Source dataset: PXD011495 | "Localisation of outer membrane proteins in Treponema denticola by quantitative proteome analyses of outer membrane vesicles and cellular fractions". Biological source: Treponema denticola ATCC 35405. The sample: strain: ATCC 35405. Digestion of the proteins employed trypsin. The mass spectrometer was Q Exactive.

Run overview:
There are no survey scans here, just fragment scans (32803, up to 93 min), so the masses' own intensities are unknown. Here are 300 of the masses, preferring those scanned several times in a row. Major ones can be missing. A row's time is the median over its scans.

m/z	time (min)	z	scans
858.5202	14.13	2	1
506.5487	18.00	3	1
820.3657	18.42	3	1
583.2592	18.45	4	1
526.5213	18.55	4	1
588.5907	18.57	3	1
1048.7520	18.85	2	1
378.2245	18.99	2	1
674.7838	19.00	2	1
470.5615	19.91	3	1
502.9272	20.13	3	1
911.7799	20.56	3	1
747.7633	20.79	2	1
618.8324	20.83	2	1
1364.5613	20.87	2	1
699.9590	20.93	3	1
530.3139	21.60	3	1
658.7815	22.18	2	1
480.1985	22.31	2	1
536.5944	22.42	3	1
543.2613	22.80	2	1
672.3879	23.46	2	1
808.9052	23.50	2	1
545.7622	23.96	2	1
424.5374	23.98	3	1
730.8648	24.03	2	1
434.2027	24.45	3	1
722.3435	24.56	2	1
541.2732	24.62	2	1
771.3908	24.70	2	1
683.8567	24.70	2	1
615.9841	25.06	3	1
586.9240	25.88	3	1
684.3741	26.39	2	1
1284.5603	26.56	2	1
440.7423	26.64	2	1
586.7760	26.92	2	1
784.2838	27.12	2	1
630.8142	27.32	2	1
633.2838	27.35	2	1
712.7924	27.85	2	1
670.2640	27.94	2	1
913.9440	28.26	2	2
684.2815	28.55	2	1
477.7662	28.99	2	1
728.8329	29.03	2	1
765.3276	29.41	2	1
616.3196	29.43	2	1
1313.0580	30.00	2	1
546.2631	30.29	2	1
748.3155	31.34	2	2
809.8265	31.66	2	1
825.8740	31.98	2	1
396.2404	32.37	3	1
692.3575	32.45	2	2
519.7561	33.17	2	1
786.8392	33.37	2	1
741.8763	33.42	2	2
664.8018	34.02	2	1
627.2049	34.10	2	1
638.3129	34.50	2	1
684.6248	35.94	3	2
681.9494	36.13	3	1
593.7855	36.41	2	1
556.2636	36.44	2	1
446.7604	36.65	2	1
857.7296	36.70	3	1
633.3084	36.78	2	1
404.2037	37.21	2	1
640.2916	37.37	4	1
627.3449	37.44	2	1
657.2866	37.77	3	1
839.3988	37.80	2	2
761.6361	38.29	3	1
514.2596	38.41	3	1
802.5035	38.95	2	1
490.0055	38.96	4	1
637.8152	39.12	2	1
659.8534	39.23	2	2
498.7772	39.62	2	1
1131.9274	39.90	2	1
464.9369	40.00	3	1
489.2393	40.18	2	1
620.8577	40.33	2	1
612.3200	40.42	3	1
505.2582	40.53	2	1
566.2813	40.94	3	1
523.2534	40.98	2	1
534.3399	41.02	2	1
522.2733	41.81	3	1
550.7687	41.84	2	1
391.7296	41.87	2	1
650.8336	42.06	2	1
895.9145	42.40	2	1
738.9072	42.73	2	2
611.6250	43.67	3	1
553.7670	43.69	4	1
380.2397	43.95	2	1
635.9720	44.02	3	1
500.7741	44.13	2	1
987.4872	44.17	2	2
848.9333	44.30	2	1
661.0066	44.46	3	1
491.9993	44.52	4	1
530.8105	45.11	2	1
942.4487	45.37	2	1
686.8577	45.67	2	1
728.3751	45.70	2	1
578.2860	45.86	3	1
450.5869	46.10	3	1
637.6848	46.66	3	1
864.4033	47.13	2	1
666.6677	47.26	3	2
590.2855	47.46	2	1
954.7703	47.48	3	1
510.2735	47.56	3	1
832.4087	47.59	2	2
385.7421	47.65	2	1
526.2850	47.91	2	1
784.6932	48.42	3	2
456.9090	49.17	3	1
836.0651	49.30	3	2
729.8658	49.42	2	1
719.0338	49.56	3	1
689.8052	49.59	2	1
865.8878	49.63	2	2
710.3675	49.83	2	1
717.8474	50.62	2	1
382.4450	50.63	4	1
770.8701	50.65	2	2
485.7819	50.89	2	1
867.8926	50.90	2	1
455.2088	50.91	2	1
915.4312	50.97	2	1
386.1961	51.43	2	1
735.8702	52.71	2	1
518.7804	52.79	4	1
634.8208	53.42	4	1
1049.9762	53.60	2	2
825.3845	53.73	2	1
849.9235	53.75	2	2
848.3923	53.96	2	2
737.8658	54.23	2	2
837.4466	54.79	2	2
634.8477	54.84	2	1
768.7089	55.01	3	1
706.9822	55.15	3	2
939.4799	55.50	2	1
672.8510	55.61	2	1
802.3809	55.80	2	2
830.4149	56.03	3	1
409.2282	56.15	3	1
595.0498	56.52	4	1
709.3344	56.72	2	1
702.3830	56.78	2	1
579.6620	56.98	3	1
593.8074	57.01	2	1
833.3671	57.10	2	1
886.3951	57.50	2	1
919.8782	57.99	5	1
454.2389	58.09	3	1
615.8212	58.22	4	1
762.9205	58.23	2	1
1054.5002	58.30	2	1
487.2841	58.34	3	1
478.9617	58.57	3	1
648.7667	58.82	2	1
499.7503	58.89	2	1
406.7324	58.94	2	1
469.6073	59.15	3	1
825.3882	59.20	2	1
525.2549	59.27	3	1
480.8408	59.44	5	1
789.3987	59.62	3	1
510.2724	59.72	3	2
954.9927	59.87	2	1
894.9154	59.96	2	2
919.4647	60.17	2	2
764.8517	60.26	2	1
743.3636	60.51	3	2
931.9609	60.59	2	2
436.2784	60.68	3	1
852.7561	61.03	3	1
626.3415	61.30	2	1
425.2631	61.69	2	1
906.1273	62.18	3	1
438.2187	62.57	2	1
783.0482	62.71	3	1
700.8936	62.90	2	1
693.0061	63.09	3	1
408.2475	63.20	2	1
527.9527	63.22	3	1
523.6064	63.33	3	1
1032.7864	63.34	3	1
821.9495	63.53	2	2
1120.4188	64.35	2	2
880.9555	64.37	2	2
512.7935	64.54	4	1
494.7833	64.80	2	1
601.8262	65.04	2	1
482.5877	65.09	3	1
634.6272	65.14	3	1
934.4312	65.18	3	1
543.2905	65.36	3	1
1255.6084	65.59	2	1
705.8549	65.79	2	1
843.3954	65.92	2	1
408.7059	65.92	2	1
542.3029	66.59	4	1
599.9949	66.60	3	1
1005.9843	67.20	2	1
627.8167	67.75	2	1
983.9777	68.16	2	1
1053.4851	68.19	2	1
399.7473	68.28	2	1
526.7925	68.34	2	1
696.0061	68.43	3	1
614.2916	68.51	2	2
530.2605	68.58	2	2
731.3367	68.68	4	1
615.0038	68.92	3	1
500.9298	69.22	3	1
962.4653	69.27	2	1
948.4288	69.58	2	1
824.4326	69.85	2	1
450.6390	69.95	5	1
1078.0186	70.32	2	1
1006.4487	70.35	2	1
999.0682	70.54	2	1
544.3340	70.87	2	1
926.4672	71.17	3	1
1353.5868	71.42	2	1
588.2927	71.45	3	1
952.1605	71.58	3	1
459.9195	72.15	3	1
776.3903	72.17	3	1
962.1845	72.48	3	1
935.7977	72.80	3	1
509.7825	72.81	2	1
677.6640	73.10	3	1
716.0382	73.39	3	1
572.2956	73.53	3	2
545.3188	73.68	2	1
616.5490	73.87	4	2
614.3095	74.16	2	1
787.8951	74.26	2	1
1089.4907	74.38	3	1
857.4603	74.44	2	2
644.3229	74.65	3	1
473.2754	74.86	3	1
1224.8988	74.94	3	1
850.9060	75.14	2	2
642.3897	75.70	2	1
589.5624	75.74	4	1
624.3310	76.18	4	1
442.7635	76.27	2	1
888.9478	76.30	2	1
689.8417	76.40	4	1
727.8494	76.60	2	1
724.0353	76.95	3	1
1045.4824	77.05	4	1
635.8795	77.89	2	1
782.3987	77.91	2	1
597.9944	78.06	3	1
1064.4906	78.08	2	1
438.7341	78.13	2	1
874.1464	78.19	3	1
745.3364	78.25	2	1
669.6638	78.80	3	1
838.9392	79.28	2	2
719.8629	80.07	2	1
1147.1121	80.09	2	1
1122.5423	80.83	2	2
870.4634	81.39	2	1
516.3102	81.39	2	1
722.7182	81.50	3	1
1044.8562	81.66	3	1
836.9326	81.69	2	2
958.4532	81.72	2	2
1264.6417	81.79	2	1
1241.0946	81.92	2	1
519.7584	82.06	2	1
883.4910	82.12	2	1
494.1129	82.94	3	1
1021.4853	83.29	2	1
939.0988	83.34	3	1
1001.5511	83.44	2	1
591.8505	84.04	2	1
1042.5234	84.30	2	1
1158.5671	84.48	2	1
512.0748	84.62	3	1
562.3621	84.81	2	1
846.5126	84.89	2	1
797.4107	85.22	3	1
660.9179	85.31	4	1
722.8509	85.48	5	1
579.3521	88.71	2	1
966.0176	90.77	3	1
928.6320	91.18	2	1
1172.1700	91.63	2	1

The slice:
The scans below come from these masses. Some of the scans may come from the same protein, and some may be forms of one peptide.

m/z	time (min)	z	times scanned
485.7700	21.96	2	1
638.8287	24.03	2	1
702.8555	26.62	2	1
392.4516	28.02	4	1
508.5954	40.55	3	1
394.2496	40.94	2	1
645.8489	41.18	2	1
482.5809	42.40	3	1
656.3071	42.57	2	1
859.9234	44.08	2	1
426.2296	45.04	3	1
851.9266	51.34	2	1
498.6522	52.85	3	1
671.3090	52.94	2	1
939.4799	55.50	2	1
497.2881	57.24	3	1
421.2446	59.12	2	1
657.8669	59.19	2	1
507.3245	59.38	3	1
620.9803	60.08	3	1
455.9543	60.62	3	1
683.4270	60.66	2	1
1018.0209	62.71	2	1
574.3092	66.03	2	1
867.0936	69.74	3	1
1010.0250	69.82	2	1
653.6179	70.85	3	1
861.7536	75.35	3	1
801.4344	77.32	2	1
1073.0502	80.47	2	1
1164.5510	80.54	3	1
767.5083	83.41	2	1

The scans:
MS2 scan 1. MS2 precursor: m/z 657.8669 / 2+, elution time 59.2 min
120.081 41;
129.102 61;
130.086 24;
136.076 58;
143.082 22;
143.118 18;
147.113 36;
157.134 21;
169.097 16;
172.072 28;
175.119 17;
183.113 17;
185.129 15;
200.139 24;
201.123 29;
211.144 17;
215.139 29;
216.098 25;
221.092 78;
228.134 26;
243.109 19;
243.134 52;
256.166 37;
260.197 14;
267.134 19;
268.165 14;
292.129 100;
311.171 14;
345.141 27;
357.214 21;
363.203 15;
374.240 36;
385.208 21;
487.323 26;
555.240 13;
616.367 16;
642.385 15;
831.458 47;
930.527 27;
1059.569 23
Sequence: AAIEVSQELNIK
Certainty: 99%
From: TraB family protein (TDE_0026, Q73RQ9)
Peak annotations:
y1-18: 129.102
y1-17: 130.086
b2: 143.082
y1: 147.113
b3: 256.166
y2: 260.197
internal SQE: 345.141
y3-17: 357.214
y3: 374.240
b4: 385.208
y4: 487.323
y5: 616.367
y7: 831.458
y8: 930.527
y9: 1059.569

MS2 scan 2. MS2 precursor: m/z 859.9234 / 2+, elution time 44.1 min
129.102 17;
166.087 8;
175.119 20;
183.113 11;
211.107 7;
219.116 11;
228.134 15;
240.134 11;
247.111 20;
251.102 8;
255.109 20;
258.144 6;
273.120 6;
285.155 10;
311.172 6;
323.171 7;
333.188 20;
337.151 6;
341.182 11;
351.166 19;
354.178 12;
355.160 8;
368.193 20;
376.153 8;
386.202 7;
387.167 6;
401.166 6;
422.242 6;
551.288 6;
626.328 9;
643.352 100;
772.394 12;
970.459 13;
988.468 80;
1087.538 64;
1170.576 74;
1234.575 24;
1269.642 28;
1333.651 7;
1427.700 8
Sequence: LNGTVM(+15.99)VESEPNVGTR
Certainty: 99%
From: Chemotaxis protein CheA (cheA, F7IW68)
Peak annotations:
y1: 175.119
b2-17: 211.107
internal VM(+15.99)-28: 219.116
b2: 228.134
internal GTV-18: 240.134
internal VM(+15.99): 247.111
internal NGT-18: 255.109
internal GTV: 258.144
internal NGT: 273.120
b3: 285.155
internal PNV: 311.172
y3: 333.188
b4-18: 368.193
internal M(+15.99)VE: 376.153
b4: 386.202
y6-17: 626.328
y6: 643.352
y7: 772.394
y9-18: 970.459
y9: 988.468
y10: 1087.538
y11-64: 1170.576
y11: 1234.575
y12-64: 1269.642
y12: 1333.651

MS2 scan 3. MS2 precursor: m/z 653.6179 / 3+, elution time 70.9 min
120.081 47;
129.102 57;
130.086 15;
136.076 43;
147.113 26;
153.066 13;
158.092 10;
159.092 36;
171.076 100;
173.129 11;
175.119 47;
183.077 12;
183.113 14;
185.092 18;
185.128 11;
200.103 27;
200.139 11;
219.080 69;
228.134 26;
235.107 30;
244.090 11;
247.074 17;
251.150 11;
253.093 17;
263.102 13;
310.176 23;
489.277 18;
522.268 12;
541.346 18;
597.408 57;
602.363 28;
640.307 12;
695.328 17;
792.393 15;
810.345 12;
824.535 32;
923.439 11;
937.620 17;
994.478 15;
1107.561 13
Sequence: DMENLTHDAGSFSGWYK picked at isotope +1
Certainty: 85%
Next best: none of these - 15%
From: TraB family protein (TDE_0026, Q73RQ9)
Peak annotations:
imm(F): 120.081
y1-18: 129.102
y1-17: 130.086
imm(Y): 136.076
y1: 147.113
imm(W): 159.092
a2: 219.080
b2: 247.074
y2: 310.176
y5: 640.307

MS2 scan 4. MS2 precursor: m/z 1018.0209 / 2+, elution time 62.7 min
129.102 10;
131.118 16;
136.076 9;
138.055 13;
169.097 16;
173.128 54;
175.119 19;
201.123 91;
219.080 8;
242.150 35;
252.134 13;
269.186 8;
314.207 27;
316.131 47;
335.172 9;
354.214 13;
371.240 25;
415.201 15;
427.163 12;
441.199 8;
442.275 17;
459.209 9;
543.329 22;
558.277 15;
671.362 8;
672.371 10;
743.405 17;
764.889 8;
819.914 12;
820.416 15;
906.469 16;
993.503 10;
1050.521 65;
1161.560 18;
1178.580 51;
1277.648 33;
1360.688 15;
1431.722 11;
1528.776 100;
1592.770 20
Sequence: SLLQPAM(+15.99)VQGSYAETAPVR picked at isotope +1
Certainty: 98%
From: Methyl-accepting chemotaxis domain protein (TDE_0169, Q73RC1)
Peak annotations:
imm(Y): 136.076
internal PA: 169.097
a2: 173.128
y1: 175.119
b2: 201.123
internal AM(+15.99): 219.080
internal LQ: 242.150
b3: 314.207
internal PAM(+15.99): 316.131
y3-17: 354.214
y3: 371.240
internal PAM(+15.99)V: 415.201
y5: 543.329
y6: 672.371
y7: 743.405
y8: 906.469
y9: 993.503
y10: 1050.521
y11-17: 1161.560
y11: 1178.580
y12: 1277.648
y13-64: 1360.688
y14-64: 1431.722
y15-64: 1528.776
b15: 1592.770

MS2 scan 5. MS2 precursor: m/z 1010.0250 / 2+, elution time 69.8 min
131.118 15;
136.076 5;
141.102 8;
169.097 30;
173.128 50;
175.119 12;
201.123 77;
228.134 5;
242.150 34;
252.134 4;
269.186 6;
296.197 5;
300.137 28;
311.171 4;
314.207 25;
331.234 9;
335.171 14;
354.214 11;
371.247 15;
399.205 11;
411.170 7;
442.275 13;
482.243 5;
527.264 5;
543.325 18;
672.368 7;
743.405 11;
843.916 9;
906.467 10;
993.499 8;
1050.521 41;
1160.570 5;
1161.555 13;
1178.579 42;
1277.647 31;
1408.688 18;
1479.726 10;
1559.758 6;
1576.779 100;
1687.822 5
Sequence: SLLQPAMVQGSYAETAPVR picked at isotope +1
Certainty: 99%
From: Methyl-accepting chemotaxis domain protein (TDE_0169, Q73RC1)
Peak annotations:
imm(Y): 136.076
internal PA-28: 141.102
internal PA: 169.097
a2: 173.128
y1: 175.119
b2: 201.123
internal VQ: 228.134
internal LQ: 242.150
b3-18: 296.197
internal PAM: 300.137
b3: 314.207
y3-17: 354.214
internal PAMV: 399.205
internal PAMVQ: 527.264
y5: 543.325
y6: 672.368
y7: 743.405
y16-18(2+): 843.916
y8: 906.467
y9: 993.499
y10: 1050.521
y11-18: 1160.570
y11-17: 1161.555
y11: 1178.579
y12: 1277.647
y13: 1408.688
y14: 1479.726
b15: 1576.779
y16-17: 1687.822

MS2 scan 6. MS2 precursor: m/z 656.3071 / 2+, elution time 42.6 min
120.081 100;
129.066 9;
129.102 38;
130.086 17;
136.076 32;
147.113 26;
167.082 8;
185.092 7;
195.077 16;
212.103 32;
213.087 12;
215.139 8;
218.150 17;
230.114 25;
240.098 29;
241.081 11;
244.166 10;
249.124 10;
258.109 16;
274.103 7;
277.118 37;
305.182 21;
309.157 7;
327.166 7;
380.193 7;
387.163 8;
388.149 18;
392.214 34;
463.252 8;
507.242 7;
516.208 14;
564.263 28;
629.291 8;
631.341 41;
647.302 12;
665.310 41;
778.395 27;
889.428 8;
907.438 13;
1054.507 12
Sequence: QEFELTGDSSAK
Certainty: 99%
From: Methyl-accepting chemotaxis domain protein (TDE_0169, Q73RC1)
Peak annotations:
imm(F): 120.081
y1-18: 129.102
y1-17: 130.086
y1: 147.113
internal LT: 215.139
y2: 218.150
a2: 230.114
b2-18: 240.098
b2-17: 241.081
internal EF-28: 249.124
b2: 258.109
internal TGD: 274.103
internal EF: 277.118
y3: 305.182
b3-18: 387.163
b3-17: 388.149
y4: 392.214
y5: 507.242
b4-18: 516.208
y6: 564.263
b5-18: 629.291
b5: 647.302
y7: 665.310
y8: 778.395
y9-18: 889.428
y9: 907.438
y10: 1054.507

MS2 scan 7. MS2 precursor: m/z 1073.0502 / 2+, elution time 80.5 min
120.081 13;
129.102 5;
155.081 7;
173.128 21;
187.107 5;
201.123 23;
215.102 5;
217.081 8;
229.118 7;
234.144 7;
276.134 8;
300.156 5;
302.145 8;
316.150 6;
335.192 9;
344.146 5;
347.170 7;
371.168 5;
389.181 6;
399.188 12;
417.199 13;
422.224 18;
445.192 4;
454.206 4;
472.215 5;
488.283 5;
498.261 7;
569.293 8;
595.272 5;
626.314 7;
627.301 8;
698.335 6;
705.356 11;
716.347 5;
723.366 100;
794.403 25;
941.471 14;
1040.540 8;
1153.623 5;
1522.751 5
Sequence: SLTDVEAFQLVFAPGFSTSK picked at isotope +1
Certainty: 98%
From: Chemotaxis protein CheA (cheA, F7IW68)
Peak annotations:
imm(F): 120.081
y1-18: 129.102
internal PG: 155.081
a2: 173.128
internal DV-28: 187.107
b2: 201.123
internal DV: 215.102
internal TD: 217.081
internal VE: 229.118
y2: 234.144
internal FQ: 276.134
internal VEA: 300.156
internal TDV: 316.150
y3: 335.192
internal DVE: 344.146
internal AFQ: 347.170
internal PGFS: 389.181
b4-18: 399.188
b4: 417.199
y4: 422.224
internal TDVE: 445.192
internal FQLV: 488.283
y5: 569.293
y6: 626.314
b6-18: 627.301
b7-18: 698.335
y7-18: 705.356
b7: 716.347
y7: 723.366
y8: 794.403
y9: 941.471
y10: 1040.540
y11: 1153.623

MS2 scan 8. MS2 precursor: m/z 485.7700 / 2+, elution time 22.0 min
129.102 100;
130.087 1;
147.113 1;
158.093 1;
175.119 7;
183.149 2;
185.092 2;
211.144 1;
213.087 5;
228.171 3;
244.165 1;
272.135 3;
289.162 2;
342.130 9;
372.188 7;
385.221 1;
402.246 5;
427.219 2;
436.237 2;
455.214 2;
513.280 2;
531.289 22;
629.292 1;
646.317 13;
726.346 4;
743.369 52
Sequence: VKPDEINR
Certainty: 99%
From: Chemotaxis protein CheA (cheA, F7IW68)
Peak annotations:
y1-17: 158.093
y1: 175.119
internal PD-28: 185.092
b2-17: 211.144
internal PD: 213.087
b2: 228.171
y2-17: 272.135
y2: 289.162
internal PDE: 342.130
y6(2+): 372.188
y3-17: 385.221
y3: 402.246
y7(2+): 436.237
internal PDEI: 455.214
y4-18: 513.280
y4: 531.289
y5-17: 629.292
y5: 646.317
y6-17: 726.346
y6: 743.369

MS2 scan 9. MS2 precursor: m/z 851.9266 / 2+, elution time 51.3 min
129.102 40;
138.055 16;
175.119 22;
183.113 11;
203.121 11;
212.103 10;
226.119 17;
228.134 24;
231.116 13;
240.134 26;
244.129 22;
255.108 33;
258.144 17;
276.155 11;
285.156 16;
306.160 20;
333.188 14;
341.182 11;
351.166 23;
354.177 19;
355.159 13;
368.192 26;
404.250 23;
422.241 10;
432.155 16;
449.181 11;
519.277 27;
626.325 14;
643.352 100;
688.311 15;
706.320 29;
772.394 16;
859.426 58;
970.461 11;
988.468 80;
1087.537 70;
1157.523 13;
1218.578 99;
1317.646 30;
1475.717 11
Relative to scan 2, this peptide measures about 15.99 Da lighter. The peaks in common include that scan's b2, b3, y1, y3, y6, y7, y9 and y10. Shifted by that mass: scan 2's y11 to 1218.578, y12 to 1317.646.
Sequence: LNGTVMVESEPNVGTR
Certainty: 99%
From: Chemotaxis protein CheA (cheA, F7IW68)
Peak annotations:
y1: 175.119
internal VM-28: 203.121
internal PN: 212.103
b2: 228.134
internal VM: 231.116
internal GTV-18: 240.134
internal GTV: 258.144
b3: 285.156
y3: 333.188
b4-18: 368.192
y6-17: 626.325
y6: 643.352
y7: 772.394
y8: 859.426
y9-18: 970.461
y9: 988.468
y10: 1087.537
y11: 1218.578
y12: 1317.646
y14: 1475.717

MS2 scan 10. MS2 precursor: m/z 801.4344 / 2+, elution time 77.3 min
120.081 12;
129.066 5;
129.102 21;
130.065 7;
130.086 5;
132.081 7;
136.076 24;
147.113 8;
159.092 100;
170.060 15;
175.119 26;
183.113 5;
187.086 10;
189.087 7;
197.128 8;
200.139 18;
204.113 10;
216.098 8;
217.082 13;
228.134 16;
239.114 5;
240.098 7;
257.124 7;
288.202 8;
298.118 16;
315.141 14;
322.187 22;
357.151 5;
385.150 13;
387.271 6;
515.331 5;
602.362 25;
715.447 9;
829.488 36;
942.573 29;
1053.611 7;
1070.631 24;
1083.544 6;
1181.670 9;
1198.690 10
Sequence: DTWQQINISQVLR picked at isotope +1
Certainty: 90%
From: TraB family protein (TDE_0026, Q73RQ9)
Peak annotations:
imm(W): 159.092
y1: 175.119
a2: 189.087
internal IN-28: 200.139
internal SQ: 216.098
b2: 217.082
internal IN: 228.134
internal QQ: 257.124
y2: 288.202
b3-18: 385.150
y3: 387.271
y4: 515.331
y5: 602.362
y6: 715.447
y7: 829.488
y8: 942.573
y9-17: 1053.611
y9: 1070.631
y10-17: 1181.670
y10: 1198.690

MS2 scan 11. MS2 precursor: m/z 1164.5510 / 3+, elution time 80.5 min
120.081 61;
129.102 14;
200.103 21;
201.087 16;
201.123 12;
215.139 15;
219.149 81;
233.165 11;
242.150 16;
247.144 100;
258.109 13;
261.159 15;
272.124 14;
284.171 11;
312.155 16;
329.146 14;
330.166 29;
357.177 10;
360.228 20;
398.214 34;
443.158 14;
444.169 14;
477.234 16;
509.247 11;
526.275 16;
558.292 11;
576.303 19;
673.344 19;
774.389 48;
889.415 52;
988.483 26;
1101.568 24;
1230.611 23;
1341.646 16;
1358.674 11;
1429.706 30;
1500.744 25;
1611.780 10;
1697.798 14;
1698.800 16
Sequence: VFLTDIQMEAAEAQEDAQAAQELVDTFQGGHK picked at isotope +1
Certainty: 75%
Next best: none of these - 25%
From: Methyl-accepting chemotaxis domain protein (TDE_0169, Q73RC1), if the peptide is right
Peak annotations:
imm(F): 120.081
y1-18: 129.102
internal AQ: 200.103
internal EA: 201.087
internal LT: 215.139
a2: 219.149
internal FL-28: 233.165
internal IQ: 242.150
b2: 247.144
internal QE: 258.109
internal FL: 261.159
internal EAA: 272.124
y2: 284.171
internal LTD-18: 312.155
internal EAQ: 329.146
internal LTD: 330.166
internal DIQ: 357.177
b3: 360.228
y4: 398.214
internal AQED: 444.169
internal FLTD: 477.234
y5-17: 509.247
y5: 526.275
b5-18: 558.292
b5: 576.303
y6: 673.344
y7: 774.389
y8: 889.415
y9: 988.483
y10: 1101.568
y11: 1230.611
y12-17: 1341.646
y12: 1358.674
y13: 1429.706
y14: 1500.744
y15-17: 1611.780

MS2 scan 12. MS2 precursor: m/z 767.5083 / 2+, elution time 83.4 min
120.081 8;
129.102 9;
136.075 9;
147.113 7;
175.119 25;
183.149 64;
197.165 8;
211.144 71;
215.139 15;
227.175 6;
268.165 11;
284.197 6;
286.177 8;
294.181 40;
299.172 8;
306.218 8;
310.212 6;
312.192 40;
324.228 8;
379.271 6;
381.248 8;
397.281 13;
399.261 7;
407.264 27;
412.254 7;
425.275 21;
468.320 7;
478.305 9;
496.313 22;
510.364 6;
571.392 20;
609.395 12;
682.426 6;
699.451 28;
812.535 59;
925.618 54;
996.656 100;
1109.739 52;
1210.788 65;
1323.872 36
Sequence: LPLTLAIIQGLLIR
Certainty: 99%
From: Chemotaxis protein CheA (cheA, F7IW68)
Peak annotations:
y1: 175.119
a2: 183.149
b2: 211.144
internal LT: 215.139
internal II: 227.175
internal TLA-18: 268.165
internal GLL: 284.197
internal TLA: 286.177
internal PLT-18: 294.181
internal IQG: 299.172
b3-18: 306.218
internal PLT: 312.192
b3: 324.228
a4: 397.281
internal LTLA: 399.261
b4-18: 407.264
internal IIQG: 412.254
b4: 425.275
internal PLTLA: 496.313
y5: 571.392
b6: 609.395
y6-17: 682.426
y6: 699.451
y7: 812.535
y8: 925.618
y9: 996.656
y10: 1109.739
y11: 1210.788
y12: 1323.872

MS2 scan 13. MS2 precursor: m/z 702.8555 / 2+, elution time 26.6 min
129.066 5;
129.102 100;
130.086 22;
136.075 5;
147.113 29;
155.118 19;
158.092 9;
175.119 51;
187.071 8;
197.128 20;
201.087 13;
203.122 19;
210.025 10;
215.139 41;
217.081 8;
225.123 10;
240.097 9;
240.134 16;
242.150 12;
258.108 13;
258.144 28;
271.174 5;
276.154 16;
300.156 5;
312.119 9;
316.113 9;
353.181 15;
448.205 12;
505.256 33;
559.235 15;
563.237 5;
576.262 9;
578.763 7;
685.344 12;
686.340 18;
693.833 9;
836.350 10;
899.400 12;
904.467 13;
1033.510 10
Sequence: ELQESLKQGDEK picked at isotope +1
Certainty: 99%
From: Methyl-accepting chemotaxis domain protein (TDE_0169, Q73RC1)
Peak annotations:
y1-18: 129.102
y1-17: 130.086
y1: 147.113
a2: 215.139
b2-18: 225.123
y2-18: 258.144
y2: 276.154
b3-18: 353.181
y4: 448.205
y5-17: 559.235
y5: 576.262
y6-18: 686.340
precursor-17(2+): 693.833
y8: 904.467
y9: 1033.510

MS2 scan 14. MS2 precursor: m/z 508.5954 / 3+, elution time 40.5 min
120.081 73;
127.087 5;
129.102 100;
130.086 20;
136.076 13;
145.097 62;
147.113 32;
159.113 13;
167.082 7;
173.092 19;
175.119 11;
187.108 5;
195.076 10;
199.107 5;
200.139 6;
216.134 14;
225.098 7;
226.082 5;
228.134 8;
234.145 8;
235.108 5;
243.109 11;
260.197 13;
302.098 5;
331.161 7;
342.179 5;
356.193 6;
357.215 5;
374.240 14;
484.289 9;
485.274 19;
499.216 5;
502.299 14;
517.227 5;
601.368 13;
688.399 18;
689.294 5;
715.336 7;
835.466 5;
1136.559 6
Sequence: TASKDGEFSVQNLK
Certainty: 99%
From: Methyl-accepting chemotaxis domain protein (TDE_0169, Q73RC1)
Peak annotations:
imm(F): 120.081
y1-18: 129.102
y1-17: 130.086
a2: 145.097
y1: 147.113
internal SV-28: 159.113
b2: 173.092
internal SV: 187.108
internal VQ-28: 200.139
internal SK: 216.134
internal VQ: 228.134
internal FS: 235.108
internal QN: 243.109
y2: 260.197
internal DGE: 302.098
internal SKD: 331.161
internal VQN: 342.179
internal QNL: 356.193
y3-17: 357.215
y3: 374.240
y4-18: 484.289
y4-17: 485.274
y4: 502.299
y5: 601.368
y6: 688.399
y7: 835.466
y10: 1136.559

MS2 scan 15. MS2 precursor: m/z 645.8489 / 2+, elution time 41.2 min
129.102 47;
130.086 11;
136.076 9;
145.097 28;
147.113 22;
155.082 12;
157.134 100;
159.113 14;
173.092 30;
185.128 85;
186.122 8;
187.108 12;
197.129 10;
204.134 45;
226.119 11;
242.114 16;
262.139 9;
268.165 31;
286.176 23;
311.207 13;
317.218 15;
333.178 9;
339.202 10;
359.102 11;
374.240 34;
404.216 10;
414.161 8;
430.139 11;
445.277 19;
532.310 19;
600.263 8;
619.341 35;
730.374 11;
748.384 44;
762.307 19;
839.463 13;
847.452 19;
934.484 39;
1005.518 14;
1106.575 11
Sequence: LATASVESSAGIGK
Certainty: 99%
From: Methyl-accepting chemotaxis domain protein (TDE_0169, Q73RC1)
Peak annotations:
y1-18: 129.102
y1-17: 130.086
internal AT-28: 145.097
y1: 147.113
internal AT-18: 155.082
a2: 157.134
internal AT: 173.092
b2: 185.128
y2-18: 186.122
y2-17: 187.108
y2: 204.134
b3-18: 268.165
b3: 286.176
y3: 317.218
b4-18: 339.202
y4: 374.240
y5: 445.277
y6: 532.310
y7: 619.341
y8-18: 730.374
y8: 748.384
y9: 847.452
y10: 934.484
y11: 1005.518
y12: 1106.575

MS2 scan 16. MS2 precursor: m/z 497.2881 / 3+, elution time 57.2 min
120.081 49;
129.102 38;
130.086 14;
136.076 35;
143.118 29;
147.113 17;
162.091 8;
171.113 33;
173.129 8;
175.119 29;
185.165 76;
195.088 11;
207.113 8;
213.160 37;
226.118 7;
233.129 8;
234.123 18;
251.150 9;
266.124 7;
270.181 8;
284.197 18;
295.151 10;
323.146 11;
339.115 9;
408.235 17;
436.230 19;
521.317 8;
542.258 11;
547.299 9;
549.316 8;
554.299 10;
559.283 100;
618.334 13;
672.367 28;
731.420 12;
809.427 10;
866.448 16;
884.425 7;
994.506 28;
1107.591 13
Sequence: IVAVLGAGHLPGTER
Certainty: 99%
From: TraB family protein (TDE_0026, Q73RQ9)
Peak annotations:
internal VA-28: 143.118
internal VA: 171.113
y1: 175.119
a2: 185.165
internal GH: 195.088
b2: 213.160
internal HL: 251.150
internal AGH: 266.124
internal VAV: 270.181
b3: 284.197
internal GAGH: 323.146
y5-17: 542.258
y11(2+): 554.299
y5: 559.283
y6: 672.367
y7: 809.427
y8: 866.448
y10: 994.506
y11: 1107.591

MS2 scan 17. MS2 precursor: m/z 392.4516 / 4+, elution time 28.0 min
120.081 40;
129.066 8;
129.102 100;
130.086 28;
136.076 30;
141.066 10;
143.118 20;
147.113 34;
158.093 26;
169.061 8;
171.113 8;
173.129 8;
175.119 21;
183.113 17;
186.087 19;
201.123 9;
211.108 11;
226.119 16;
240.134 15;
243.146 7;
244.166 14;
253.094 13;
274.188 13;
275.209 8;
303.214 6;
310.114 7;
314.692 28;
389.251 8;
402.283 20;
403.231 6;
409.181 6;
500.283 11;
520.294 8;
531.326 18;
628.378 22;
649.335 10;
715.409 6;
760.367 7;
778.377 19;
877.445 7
Sequence: NSLDHGVESPEVRK
Certainty: 90%
From: Chemotaxis protein CheA (cheA, F7IW68)
Peak annotations:
y1-18: 129.102
y1-17: 130.086
y1: 147.113
y2: 303.214
internal DHG: 310.114
y5(2+): 314.692
y3: 402.283
internal DHGV: 409.181
y4: 531.326
y5: 628.378
y6: 715.409
Apparently also in the isolation window: INAVEEMNKK (3+, m/z 392.54): y2 275.209, y3 389.251, y4 520.294, y5 649.335, y6 778.377, y7 877.445

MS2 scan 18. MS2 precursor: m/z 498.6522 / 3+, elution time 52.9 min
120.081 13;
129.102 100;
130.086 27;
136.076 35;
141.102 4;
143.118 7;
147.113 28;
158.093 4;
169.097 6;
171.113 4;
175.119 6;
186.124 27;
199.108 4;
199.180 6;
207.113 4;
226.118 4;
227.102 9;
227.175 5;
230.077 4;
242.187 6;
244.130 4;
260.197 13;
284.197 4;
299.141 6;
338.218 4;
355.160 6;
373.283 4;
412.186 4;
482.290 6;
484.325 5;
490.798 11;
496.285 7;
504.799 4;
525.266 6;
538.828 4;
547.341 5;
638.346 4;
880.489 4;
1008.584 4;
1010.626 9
Sequence: KGLGKPEQGILLLK
Certainty: 90%
From: Chemotaxis protein CheA (cheA, F7IW68)
Peak annotations:
y1-18: 129.102
y1-17: 130.086
b3-18(2+): 141.102
y1: 147.113
b2-17: 169.097
b2: 186.124
y2-18: 242.187
y2: 260.197
internal GIL: 284.197
b4-18: 338.218
internal PEQ: 355.160
y3: 373.283
b5: 484.325
b10-17(2+): 496.285
b10(2+): 504.799
internal PEQGI: 525.266
b10: 1008.584
y9: 1010.626

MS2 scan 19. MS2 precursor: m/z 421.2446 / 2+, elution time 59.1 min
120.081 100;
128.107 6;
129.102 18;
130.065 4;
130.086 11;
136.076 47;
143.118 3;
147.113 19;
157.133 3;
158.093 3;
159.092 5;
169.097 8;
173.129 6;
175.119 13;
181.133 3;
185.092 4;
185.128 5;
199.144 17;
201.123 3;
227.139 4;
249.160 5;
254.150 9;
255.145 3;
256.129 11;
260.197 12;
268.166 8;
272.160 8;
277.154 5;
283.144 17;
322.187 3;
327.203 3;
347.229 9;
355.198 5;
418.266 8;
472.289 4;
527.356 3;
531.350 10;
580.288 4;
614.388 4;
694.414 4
Sequence: FYLASLK
Certainty: 99%
From: Methyl-accepting chemotaxis domain protein (TDE_0169, Q73RC1)
Peak annotations:
imm(F): 120.081
y1-18: 129.102
y1-17: 130.086
imm(Y): 136.076
y1: 147.113
internal LA-28: 157.133
internal LA: 185.128
y4-17(2+): 201.123
internal YL-28: 249.160
internal LAS-18: 254.150
y2: 260.197
internal LAS: 272.160
internal YL: 277.154
a2: 283.144
y3: 347.229
y4: 418.266
y5: 531.350
y6: 694.414

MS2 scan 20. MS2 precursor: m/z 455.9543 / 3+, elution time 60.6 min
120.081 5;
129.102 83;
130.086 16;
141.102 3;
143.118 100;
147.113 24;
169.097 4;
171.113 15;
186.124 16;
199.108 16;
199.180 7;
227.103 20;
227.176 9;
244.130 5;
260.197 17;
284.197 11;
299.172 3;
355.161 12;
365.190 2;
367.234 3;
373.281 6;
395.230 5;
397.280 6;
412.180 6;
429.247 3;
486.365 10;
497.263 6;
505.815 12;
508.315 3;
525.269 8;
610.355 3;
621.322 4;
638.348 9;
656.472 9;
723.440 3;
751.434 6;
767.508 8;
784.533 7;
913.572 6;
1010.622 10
Against scan 18, the neutral mass is about 128.09 Da lighter. The peaks in common include scan 18's y1, y2, y3 and y9.
Sequence: GLGKPEQGILLLK
Certainty: 99%
From: Chemotaxis protein CheA (cheA, F7IW68)
Peak annotations:
y1-18: 129.102
y1-17: 130.086
a2: 143.118
y1: 147.113
b2: 171.113
internal GK: 186.124
internal PE-28: 199.108
internal IL-28: 199.180
internal PE: 227.103
internal IL: 227.176
y2: 260.197
internal GIL: 284.197
internal QGI: 299.172
internal PEQ: 355.161
y3: 373.281
internal GILL: 397.280
internal PEQG: 412.180
y4: 486.365
y9(2+): 505.815
internal PEQGI: 525.269
internal PEQGIL: 638.348
y6: 656.472
y7-17: 767.508
y7: 784.533
y8: 913.572
y9: 1010.622

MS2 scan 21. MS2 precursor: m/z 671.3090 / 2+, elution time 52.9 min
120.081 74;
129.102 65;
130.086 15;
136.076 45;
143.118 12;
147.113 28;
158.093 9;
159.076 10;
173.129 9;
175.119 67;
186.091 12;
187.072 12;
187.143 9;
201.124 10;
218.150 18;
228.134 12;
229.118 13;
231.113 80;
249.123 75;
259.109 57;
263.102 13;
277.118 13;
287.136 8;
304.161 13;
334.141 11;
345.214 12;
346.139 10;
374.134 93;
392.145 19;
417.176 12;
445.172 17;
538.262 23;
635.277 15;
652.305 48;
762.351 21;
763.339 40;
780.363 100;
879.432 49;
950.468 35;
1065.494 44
Sequence: EFDAVQNSFER
Certainty: 99%
From: Methyl-accepting chemotaxis domain protein (TDE_0169, Q73RC1)
Peak annotations:
imm(F): 120.081
y1-17: 158.093
internal DA-28: 159.076
y1: 175.119
internal DA: 187.072
internal VQ: 228.134
a2: 249.123
b2-18: 259.109
internal FD: 263.102
b2: 277.118
y2-17: 287.136
y2: 304.161
internal FDA: 334.141
b3-18: 374.134
b3: 392.145
b4-18: 445.172
y4: 538.262
y5-17: 635.277
y5: 652.305
y6-18: 762.351
y6-17: 763.339
y6: 780.363
y7: 879.432
y8: 950.468
y9: 1065.494

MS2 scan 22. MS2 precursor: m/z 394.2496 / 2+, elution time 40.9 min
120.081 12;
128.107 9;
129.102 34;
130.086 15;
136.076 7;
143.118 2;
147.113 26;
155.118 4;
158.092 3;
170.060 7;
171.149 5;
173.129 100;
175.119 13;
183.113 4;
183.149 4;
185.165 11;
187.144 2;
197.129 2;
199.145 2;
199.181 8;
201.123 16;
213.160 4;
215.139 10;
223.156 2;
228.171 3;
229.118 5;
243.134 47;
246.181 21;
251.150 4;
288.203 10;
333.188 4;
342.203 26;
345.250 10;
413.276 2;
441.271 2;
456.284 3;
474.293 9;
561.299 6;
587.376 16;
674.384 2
Sequence: TVIEVVK
Certainty: 99%
From: Methyl-accepting chemotaxis domain protein (TDE_0169, Q73RC1)
Peak annotations:
y1-18: 129.102
y1-17: 130.086
y1: 147.113
internal VV-28: 171.149
a2: 173.129
b2-18: 183.113
internal VI-28: 185.165
internal VV: 199.145
b2: 201.123
internal VI: 213.160
internal IE-28: 215.139
y2-18: 228.171
internal EV: 229.118
internal IE: 243.134
y2: 246.181
internal VIE: 342.203
y3: 345.250
internal VIEV: 441.271
y4-18: 456.284
y4: 474.293
y5: 587.376

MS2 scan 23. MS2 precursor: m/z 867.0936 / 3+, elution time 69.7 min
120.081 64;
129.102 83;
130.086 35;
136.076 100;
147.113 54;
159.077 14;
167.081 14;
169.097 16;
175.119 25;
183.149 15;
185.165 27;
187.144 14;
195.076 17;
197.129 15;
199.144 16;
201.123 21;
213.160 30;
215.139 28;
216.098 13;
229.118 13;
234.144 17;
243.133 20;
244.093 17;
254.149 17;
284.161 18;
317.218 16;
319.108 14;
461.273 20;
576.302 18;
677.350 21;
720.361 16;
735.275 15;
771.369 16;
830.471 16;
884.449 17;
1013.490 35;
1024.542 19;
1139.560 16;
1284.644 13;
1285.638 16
Sequence: ASNEGNM(+15.99)IVIEVADDGHGIDVEAVK picked at isotope +1
Certainty: 75%
Next best: none of these - 25%
From: Chemotaxis protein CheA (cheA, F7IW68), if the peptide is right
Peak annotations:
y1-18: 129.102
y1-17: 130.086
y1: 147.113
b2: 159.077
y3: 317.218
y10: 1024.542
y11: 1139.560

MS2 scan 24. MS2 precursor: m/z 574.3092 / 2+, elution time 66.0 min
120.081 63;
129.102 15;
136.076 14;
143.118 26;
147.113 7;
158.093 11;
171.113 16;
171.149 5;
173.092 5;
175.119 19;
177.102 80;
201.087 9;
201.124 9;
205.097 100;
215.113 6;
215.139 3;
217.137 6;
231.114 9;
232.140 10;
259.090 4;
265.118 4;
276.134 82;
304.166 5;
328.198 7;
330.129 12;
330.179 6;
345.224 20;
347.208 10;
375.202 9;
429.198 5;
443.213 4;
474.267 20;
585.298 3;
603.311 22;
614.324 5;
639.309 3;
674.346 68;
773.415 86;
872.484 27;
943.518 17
Sequence: GFAVVAEELGR
Certainty: 99%
From: Methyl-accepting chemotaxis domain protein (TDE_0169, Q73RC1)
Peak annotations:
imm(F): 120.081
internal AV-28: 143.118
y1-17: 158.093
internal AV: 171.113
internal AE-28: 173.092
y1: 175.119
a2: 177.102
internal AE: 201.087
b2: 205.097
y2-17: 215.113
y2: 232.140
internal EE: 259.090
b3: 276.134
y3-17: 328.198
internal AEE: 330.129
y3: 345.224
a4: 347.208
b4: 375.202
internal VAEE: 429.198
internal AEEL: 443.213
b5: 474.267
y5-18: 585.298
y5: 603.311
b7: 674.346
y7: 773.415
y8: 872.484
y9: 943.518

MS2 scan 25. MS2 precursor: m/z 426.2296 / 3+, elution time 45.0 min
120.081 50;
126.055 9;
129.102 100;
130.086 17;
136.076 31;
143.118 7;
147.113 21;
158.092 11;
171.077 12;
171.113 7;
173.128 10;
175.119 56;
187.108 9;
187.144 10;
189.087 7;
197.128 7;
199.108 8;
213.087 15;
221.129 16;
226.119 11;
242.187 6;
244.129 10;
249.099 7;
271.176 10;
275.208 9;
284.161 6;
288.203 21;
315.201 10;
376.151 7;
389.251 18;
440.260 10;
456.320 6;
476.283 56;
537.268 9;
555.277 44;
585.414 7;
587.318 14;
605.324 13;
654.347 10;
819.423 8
Sequence: ESIKDVESTIR
Certainty: 99%
From: TraB family protein (TDE_0026, Q73RQ9)
Peak annotations:
y1-17: 158.092
y1: 175.119
a2: 189.087
y2-17: 271.176
y2: 288.203
y3: 389.251
y4: 476.283
b5-18: 555.277
y5-18: 587.318
y5: 605.324
b6-18: 654.347
y7: 819.423

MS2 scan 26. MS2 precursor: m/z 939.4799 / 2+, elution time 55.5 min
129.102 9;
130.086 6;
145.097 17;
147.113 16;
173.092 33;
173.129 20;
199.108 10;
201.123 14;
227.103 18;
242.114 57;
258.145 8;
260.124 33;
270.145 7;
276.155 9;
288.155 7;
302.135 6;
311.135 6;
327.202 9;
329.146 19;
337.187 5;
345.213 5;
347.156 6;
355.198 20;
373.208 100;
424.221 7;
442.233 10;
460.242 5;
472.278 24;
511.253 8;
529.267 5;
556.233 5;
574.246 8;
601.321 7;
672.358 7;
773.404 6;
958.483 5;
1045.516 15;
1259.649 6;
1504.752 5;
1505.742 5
Sequence: TASISSATISNATAEVPEK picked at isotope +1
Certainty: 99%
From: Methyl-accepting chemotaxis domain protein (TDE_0169, Q73RC1)
Peak annotations:
y1-18: 129.102
y1-17: 130.086
a2: 145.097
y1: 147.113
b2: 173.092
internal SI-28: 173.129
internal PE-28: 199.108
internal SI: 201.123
internal PE: 227.103
b3-18: 242.114
y2-18: 258.145
b3: 260.124
internal SIS-18: 270.145
y2: 276.155
internal SIS: 288.155
internal TAE: 302.135
a4: 345.213
internal SSAT: 347.156
b4-18: 355.198
b4: 373.208
b5-18: 442.233
b5: 460.242
y4: 472.278
b6-18: 529.267
y5: 601.321
y6: 672.358
y7: 773.404
y9: 958.483
y10: 1045.516
y12: 1259.649
b16: 1504.752

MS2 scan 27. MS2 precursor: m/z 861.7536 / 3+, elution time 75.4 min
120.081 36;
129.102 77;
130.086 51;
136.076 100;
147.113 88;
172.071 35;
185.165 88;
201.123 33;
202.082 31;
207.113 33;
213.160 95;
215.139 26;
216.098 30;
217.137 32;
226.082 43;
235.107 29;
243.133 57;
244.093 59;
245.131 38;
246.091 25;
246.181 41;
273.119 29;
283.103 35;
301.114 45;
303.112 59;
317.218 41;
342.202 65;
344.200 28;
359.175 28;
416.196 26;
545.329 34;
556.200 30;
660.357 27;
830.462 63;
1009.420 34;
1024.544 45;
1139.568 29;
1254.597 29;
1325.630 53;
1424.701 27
Sequence: ASNEGNMIVIEVADDGHGIDVEAVK picked at isotope +1
Certainty: 99%
From: Chemotaxis protein CheA (cheA, F7IW68)
Peak annotations:
y1-18: 129.102
y1-17: 130.086
y1: 147.113
y2: 246.181
b3: 273.119
internal NEG-18: 283.103
internal NEG: 301.114
internal GNM: 303.112
y3: 317.218
internal VIE: 342.202
internal MIV: 344.200
internal NMI: 359.175
internal GNMI: 416.196
y5: 545.329
b6-17: 556.200
y6: 660.357
y8: 830.462
y10: 1024.544
y11: 1139.568
y12: 1254.597
y13: 1325.630
y14: 1424.701

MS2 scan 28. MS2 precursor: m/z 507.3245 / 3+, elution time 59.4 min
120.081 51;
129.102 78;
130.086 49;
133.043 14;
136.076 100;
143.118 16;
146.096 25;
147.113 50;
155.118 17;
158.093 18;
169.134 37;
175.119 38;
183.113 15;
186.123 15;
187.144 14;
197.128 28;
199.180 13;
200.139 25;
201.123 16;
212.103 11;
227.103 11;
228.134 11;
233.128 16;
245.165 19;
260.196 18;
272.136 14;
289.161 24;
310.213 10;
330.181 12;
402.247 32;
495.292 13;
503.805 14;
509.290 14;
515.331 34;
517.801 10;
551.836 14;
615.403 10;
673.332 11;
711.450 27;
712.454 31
Sequence: unknown

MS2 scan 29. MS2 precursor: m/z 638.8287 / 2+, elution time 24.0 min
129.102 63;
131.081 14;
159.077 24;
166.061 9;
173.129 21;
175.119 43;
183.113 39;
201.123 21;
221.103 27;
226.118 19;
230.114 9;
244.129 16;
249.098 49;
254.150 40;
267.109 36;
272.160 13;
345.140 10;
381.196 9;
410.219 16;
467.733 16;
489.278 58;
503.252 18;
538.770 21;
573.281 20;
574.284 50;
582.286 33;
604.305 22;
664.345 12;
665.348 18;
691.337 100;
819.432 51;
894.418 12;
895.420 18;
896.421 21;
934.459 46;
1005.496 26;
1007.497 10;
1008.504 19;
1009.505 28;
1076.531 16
Sequence: LSAADKSDSNLR
Certainty: 99%
From: Methyl-accepting chemotaxis domain protein (TDE_0169, Q73RC1)
Peak annotations:
internal SA-28: 131.081
internal SA: 159.077
a2: 173.129
y1: 175.119
b2-18: 183.113
b2: 201.123
internal SAA: 230.114
internal DK: 244.129
b3-18: 254.150
b3: 272.160
internal SAAD: 345.140
y7(2+): 410.219
y8(2+): 467.733
y4: 489.278
y9(2+): 503.252
y10(2+): 538.770
y11-18(2+): 573.281
y11(2+): 582.286
y5: 604.305
y6: 691.337
y7: 819.432
y8: 934.459
y9: 1005.496
y10: 1076.531

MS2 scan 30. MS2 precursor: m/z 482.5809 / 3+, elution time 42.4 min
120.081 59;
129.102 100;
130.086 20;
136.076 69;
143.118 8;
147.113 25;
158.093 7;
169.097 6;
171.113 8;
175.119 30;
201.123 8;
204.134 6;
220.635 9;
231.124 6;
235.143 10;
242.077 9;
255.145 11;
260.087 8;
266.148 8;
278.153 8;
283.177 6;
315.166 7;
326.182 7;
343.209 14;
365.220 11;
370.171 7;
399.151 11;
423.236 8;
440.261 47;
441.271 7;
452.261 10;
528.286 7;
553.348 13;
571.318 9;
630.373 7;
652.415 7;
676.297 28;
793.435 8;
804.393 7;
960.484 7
Sequence: LGSDLGVKPGDEMK
Certainty: 90%
From: TraB family protein (TDE_0026, Q73RQ9)
Peak annotations:
y1-18: 129.102
y1-17: 130.086
a2: 143.118
y1: 147.113
b2: 171.113
y2: 278.153
y10-18(2+): 528.286
y6: 676.297
y7: 804.393
y9: 960.484

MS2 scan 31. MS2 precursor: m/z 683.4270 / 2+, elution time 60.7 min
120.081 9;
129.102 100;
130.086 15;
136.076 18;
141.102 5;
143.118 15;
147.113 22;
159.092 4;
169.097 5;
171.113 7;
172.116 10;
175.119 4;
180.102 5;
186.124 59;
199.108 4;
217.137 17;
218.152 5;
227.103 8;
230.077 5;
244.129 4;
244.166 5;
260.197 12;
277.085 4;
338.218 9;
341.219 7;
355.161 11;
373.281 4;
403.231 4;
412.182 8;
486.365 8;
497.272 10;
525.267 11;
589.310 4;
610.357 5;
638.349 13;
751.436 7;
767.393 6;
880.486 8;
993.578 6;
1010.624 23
The same neutral mass as scan 20, at another charge and at about the same time. The peaks in common include scan 20's b2, y1, y2, y3, y4 and y9.
Sequence: GLGKPEQGILLLK
Certainty: 99%
From: Chemotaxis protein CheA (cheA, F7IW68)
Peak annotations:
y1-18: 129.102
y1-17: 130.086
a2: 143.118
y1: 147.113
b2: 171.113
y2: 260.197
b4-18: 338.218
internal PEQ: 355.161
y3: 373.281
internal PEQG: 412.182
y4: 486.365
internal PEQGI: 525.267
internal PEQGIL: 638.349
b9: 880.486
b10: 993.578
y9: 1010.624

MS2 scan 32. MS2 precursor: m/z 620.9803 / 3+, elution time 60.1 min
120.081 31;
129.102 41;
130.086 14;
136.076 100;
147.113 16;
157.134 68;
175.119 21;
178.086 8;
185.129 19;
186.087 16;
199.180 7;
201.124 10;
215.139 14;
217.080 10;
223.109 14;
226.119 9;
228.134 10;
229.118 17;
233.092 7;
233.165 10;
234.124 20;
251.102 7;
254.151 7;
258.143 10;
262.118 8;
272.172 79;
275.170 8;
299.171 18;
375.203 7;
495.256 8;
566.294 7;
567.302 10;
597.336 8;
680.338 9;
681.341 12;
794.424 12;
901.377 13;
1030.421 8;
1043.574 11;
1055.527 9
Sequence: YSELGSSYKELQESLK
Certainty: 60%
Next best: none of these - 40%
From: Methyl-accepting chemotaxis domain protein (TDE_0169, Q73RC1), if the peptide is right
Peak annotations:
y1-18: 129.102
y1-17: 130.086
imm(Y): 136.076
y1: 147.113
a2: 223.109
b2-18: 233.092
b2: 251.102
internal LGS: 258.143
Apparently also in the isolation window: AINFLNAGYQK (2+, m/z 619.83): b2 185.129, y2 275.170, b3 299.171, y4 495.256, y5 566.294, y6 680.338

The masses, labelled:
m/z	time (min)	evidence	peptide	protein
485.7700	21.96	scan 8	VKPDEINR	cheA
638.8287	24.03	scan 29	LSAADKSDSNLR	Methyl-accepting chemotaxis domain protein (Q73RC1)
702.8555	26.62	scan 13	ELQESLKQGDEK picked at isotope +1	Methyl-accepting chemotaxis domain protein (Q73RC1)
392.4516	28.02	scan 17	NSLDHGVESPEVRK	cheA
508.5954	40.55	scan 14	TASKDGEFSVQNLK	Methyl-accepting chemotaxis domain protein (Q73RC1)
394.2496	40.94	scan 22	TVIEVVK	Methyl-accepting chemotaxis domain protein (Q73RC1)
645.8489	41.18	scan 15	LATASVESSAGIGK	Methyl-accepting chemotaxis domain protein (Q73RC1)
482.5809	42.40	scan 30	LGSDLGVKPGDEMK	TraB family protein (Q73RQ9)
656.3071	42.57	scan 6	QEFELTGDSSAK	Methyl-accepting chemotaxis domain protein (Q73RC1)
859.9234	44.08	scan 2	LNGTVM(+15.99)VESEPNVGTR	cheA
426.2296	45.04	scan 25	ESIKDVESTIR	TraB family protein (Q73RQ9)
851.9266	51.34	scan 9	LNGTVMVESEPNVGTR	cheA
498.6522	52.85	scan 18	KGLGKPEQGILLLK	cheA
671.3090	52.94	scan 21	EFDAVQNSFER	Methyl-accepting chemotaxis domain protein (Q73RC1)
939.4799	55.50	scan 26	TASISSATISNATAEVPEK picked at isotope +1	Methyl-accepting chemotaxis domain protein (Q73RC1)
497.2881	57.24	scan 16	IVAVLGAGHLPGTER	TraB family protein (Q73RQ9)
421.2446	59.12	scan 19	FYLASLK	Methyl-accepting chemotaxis domain protein (Q73RC1)
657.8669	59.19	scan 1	AAIEVSQELNIK	TraB family protein (Q73RQ9)
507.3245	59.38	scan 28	not assigned	-
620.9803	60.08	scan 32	YSELGSSYKELQESLK (uncertain)	Methyl-accepting chemotaxis domain protein (Q73RC1), if the peptide is right
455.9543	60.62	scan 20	GLGKPEQGILLLK	cheA
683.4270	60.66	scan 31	GLGKPEQGILLLK	cheA
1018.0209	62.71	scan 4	SLLQPAM(+15.99)VQGSYAETAPVR picked at isotope +1	Methyl-accepting chemotaxis domain protein (Q73RC1)
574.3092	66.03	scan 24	GFAVVAEELGR	Methyl-accepting chemotaxis domain protein (Q73RC1)
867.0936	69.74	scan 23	ASNEGNM(+15.99)IVIEVADDGHGIDVEAVK picked at isotope +1 (uncertain)	cheA, if the peptide is right
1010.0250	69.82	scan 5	SLLQPAMVQGSYAETAPVR picked at isotope +1	Methyl-accepting chemotaxis domain protein (Q73RC1)
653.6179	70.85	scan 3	DMENLTHDAGSFSGWYK picked at isotope +1	TraB family protein (Q73RQ9)
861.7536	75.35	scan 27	ASNEGNMIVIEVADDGHGIDVEAVK picked at isotope +1	cheA
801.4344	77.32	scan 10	DTWQQINISQVLR picked at isotope +1	TraB family protein (Q73RQ9)
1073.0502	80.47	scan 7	SLTDVEAFQLVFAPGFSTSK picked at isotope +1	cheA
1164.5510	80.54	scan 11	VFLTDIQMEAAEAQEDAQAAQELVDTFQGGHK picked at isotope +1 (uncertain)	Methyl-accepting chemotaxis domain protein (Q73RC1), if the peptide is right
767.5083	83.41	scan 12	LPLTLAIIQGLLIR	cheA

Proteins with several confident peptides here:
- Scans 1, 3, 10, 16, 25 and 30: 6 peptides of TraB family protein (TDE_0026, Q73RQ9). These scans cover residues 30-40, 63-75, 95-120, 213-227 and 346-362 of its 396 residues.
- Scans 2, 7, 8, 9, 12, 17, 18, 20, 27 and 31: 8 peptides of Chemotaxis protein CheA (cheA, F7IW68). These scans cover residues 520-571, 585-604, 626-641, 646-659 and 678-685 of its 801 residues. Scan 23 may belong here too.
- Scans 4, 5, 6, 13, 14, 15, 19, 21, 22, 24, 26 and 29: 11 peptides of Methyl-accepting chemotaxis domain protein (TDE_0169, Q73RC1). These scans cover residues 47-53, 59-72, 88-99, 121-132, 140-150, 274-311, 362-373 and 467-498 of its 552 residues. Scans 11 and 32 may belong here too.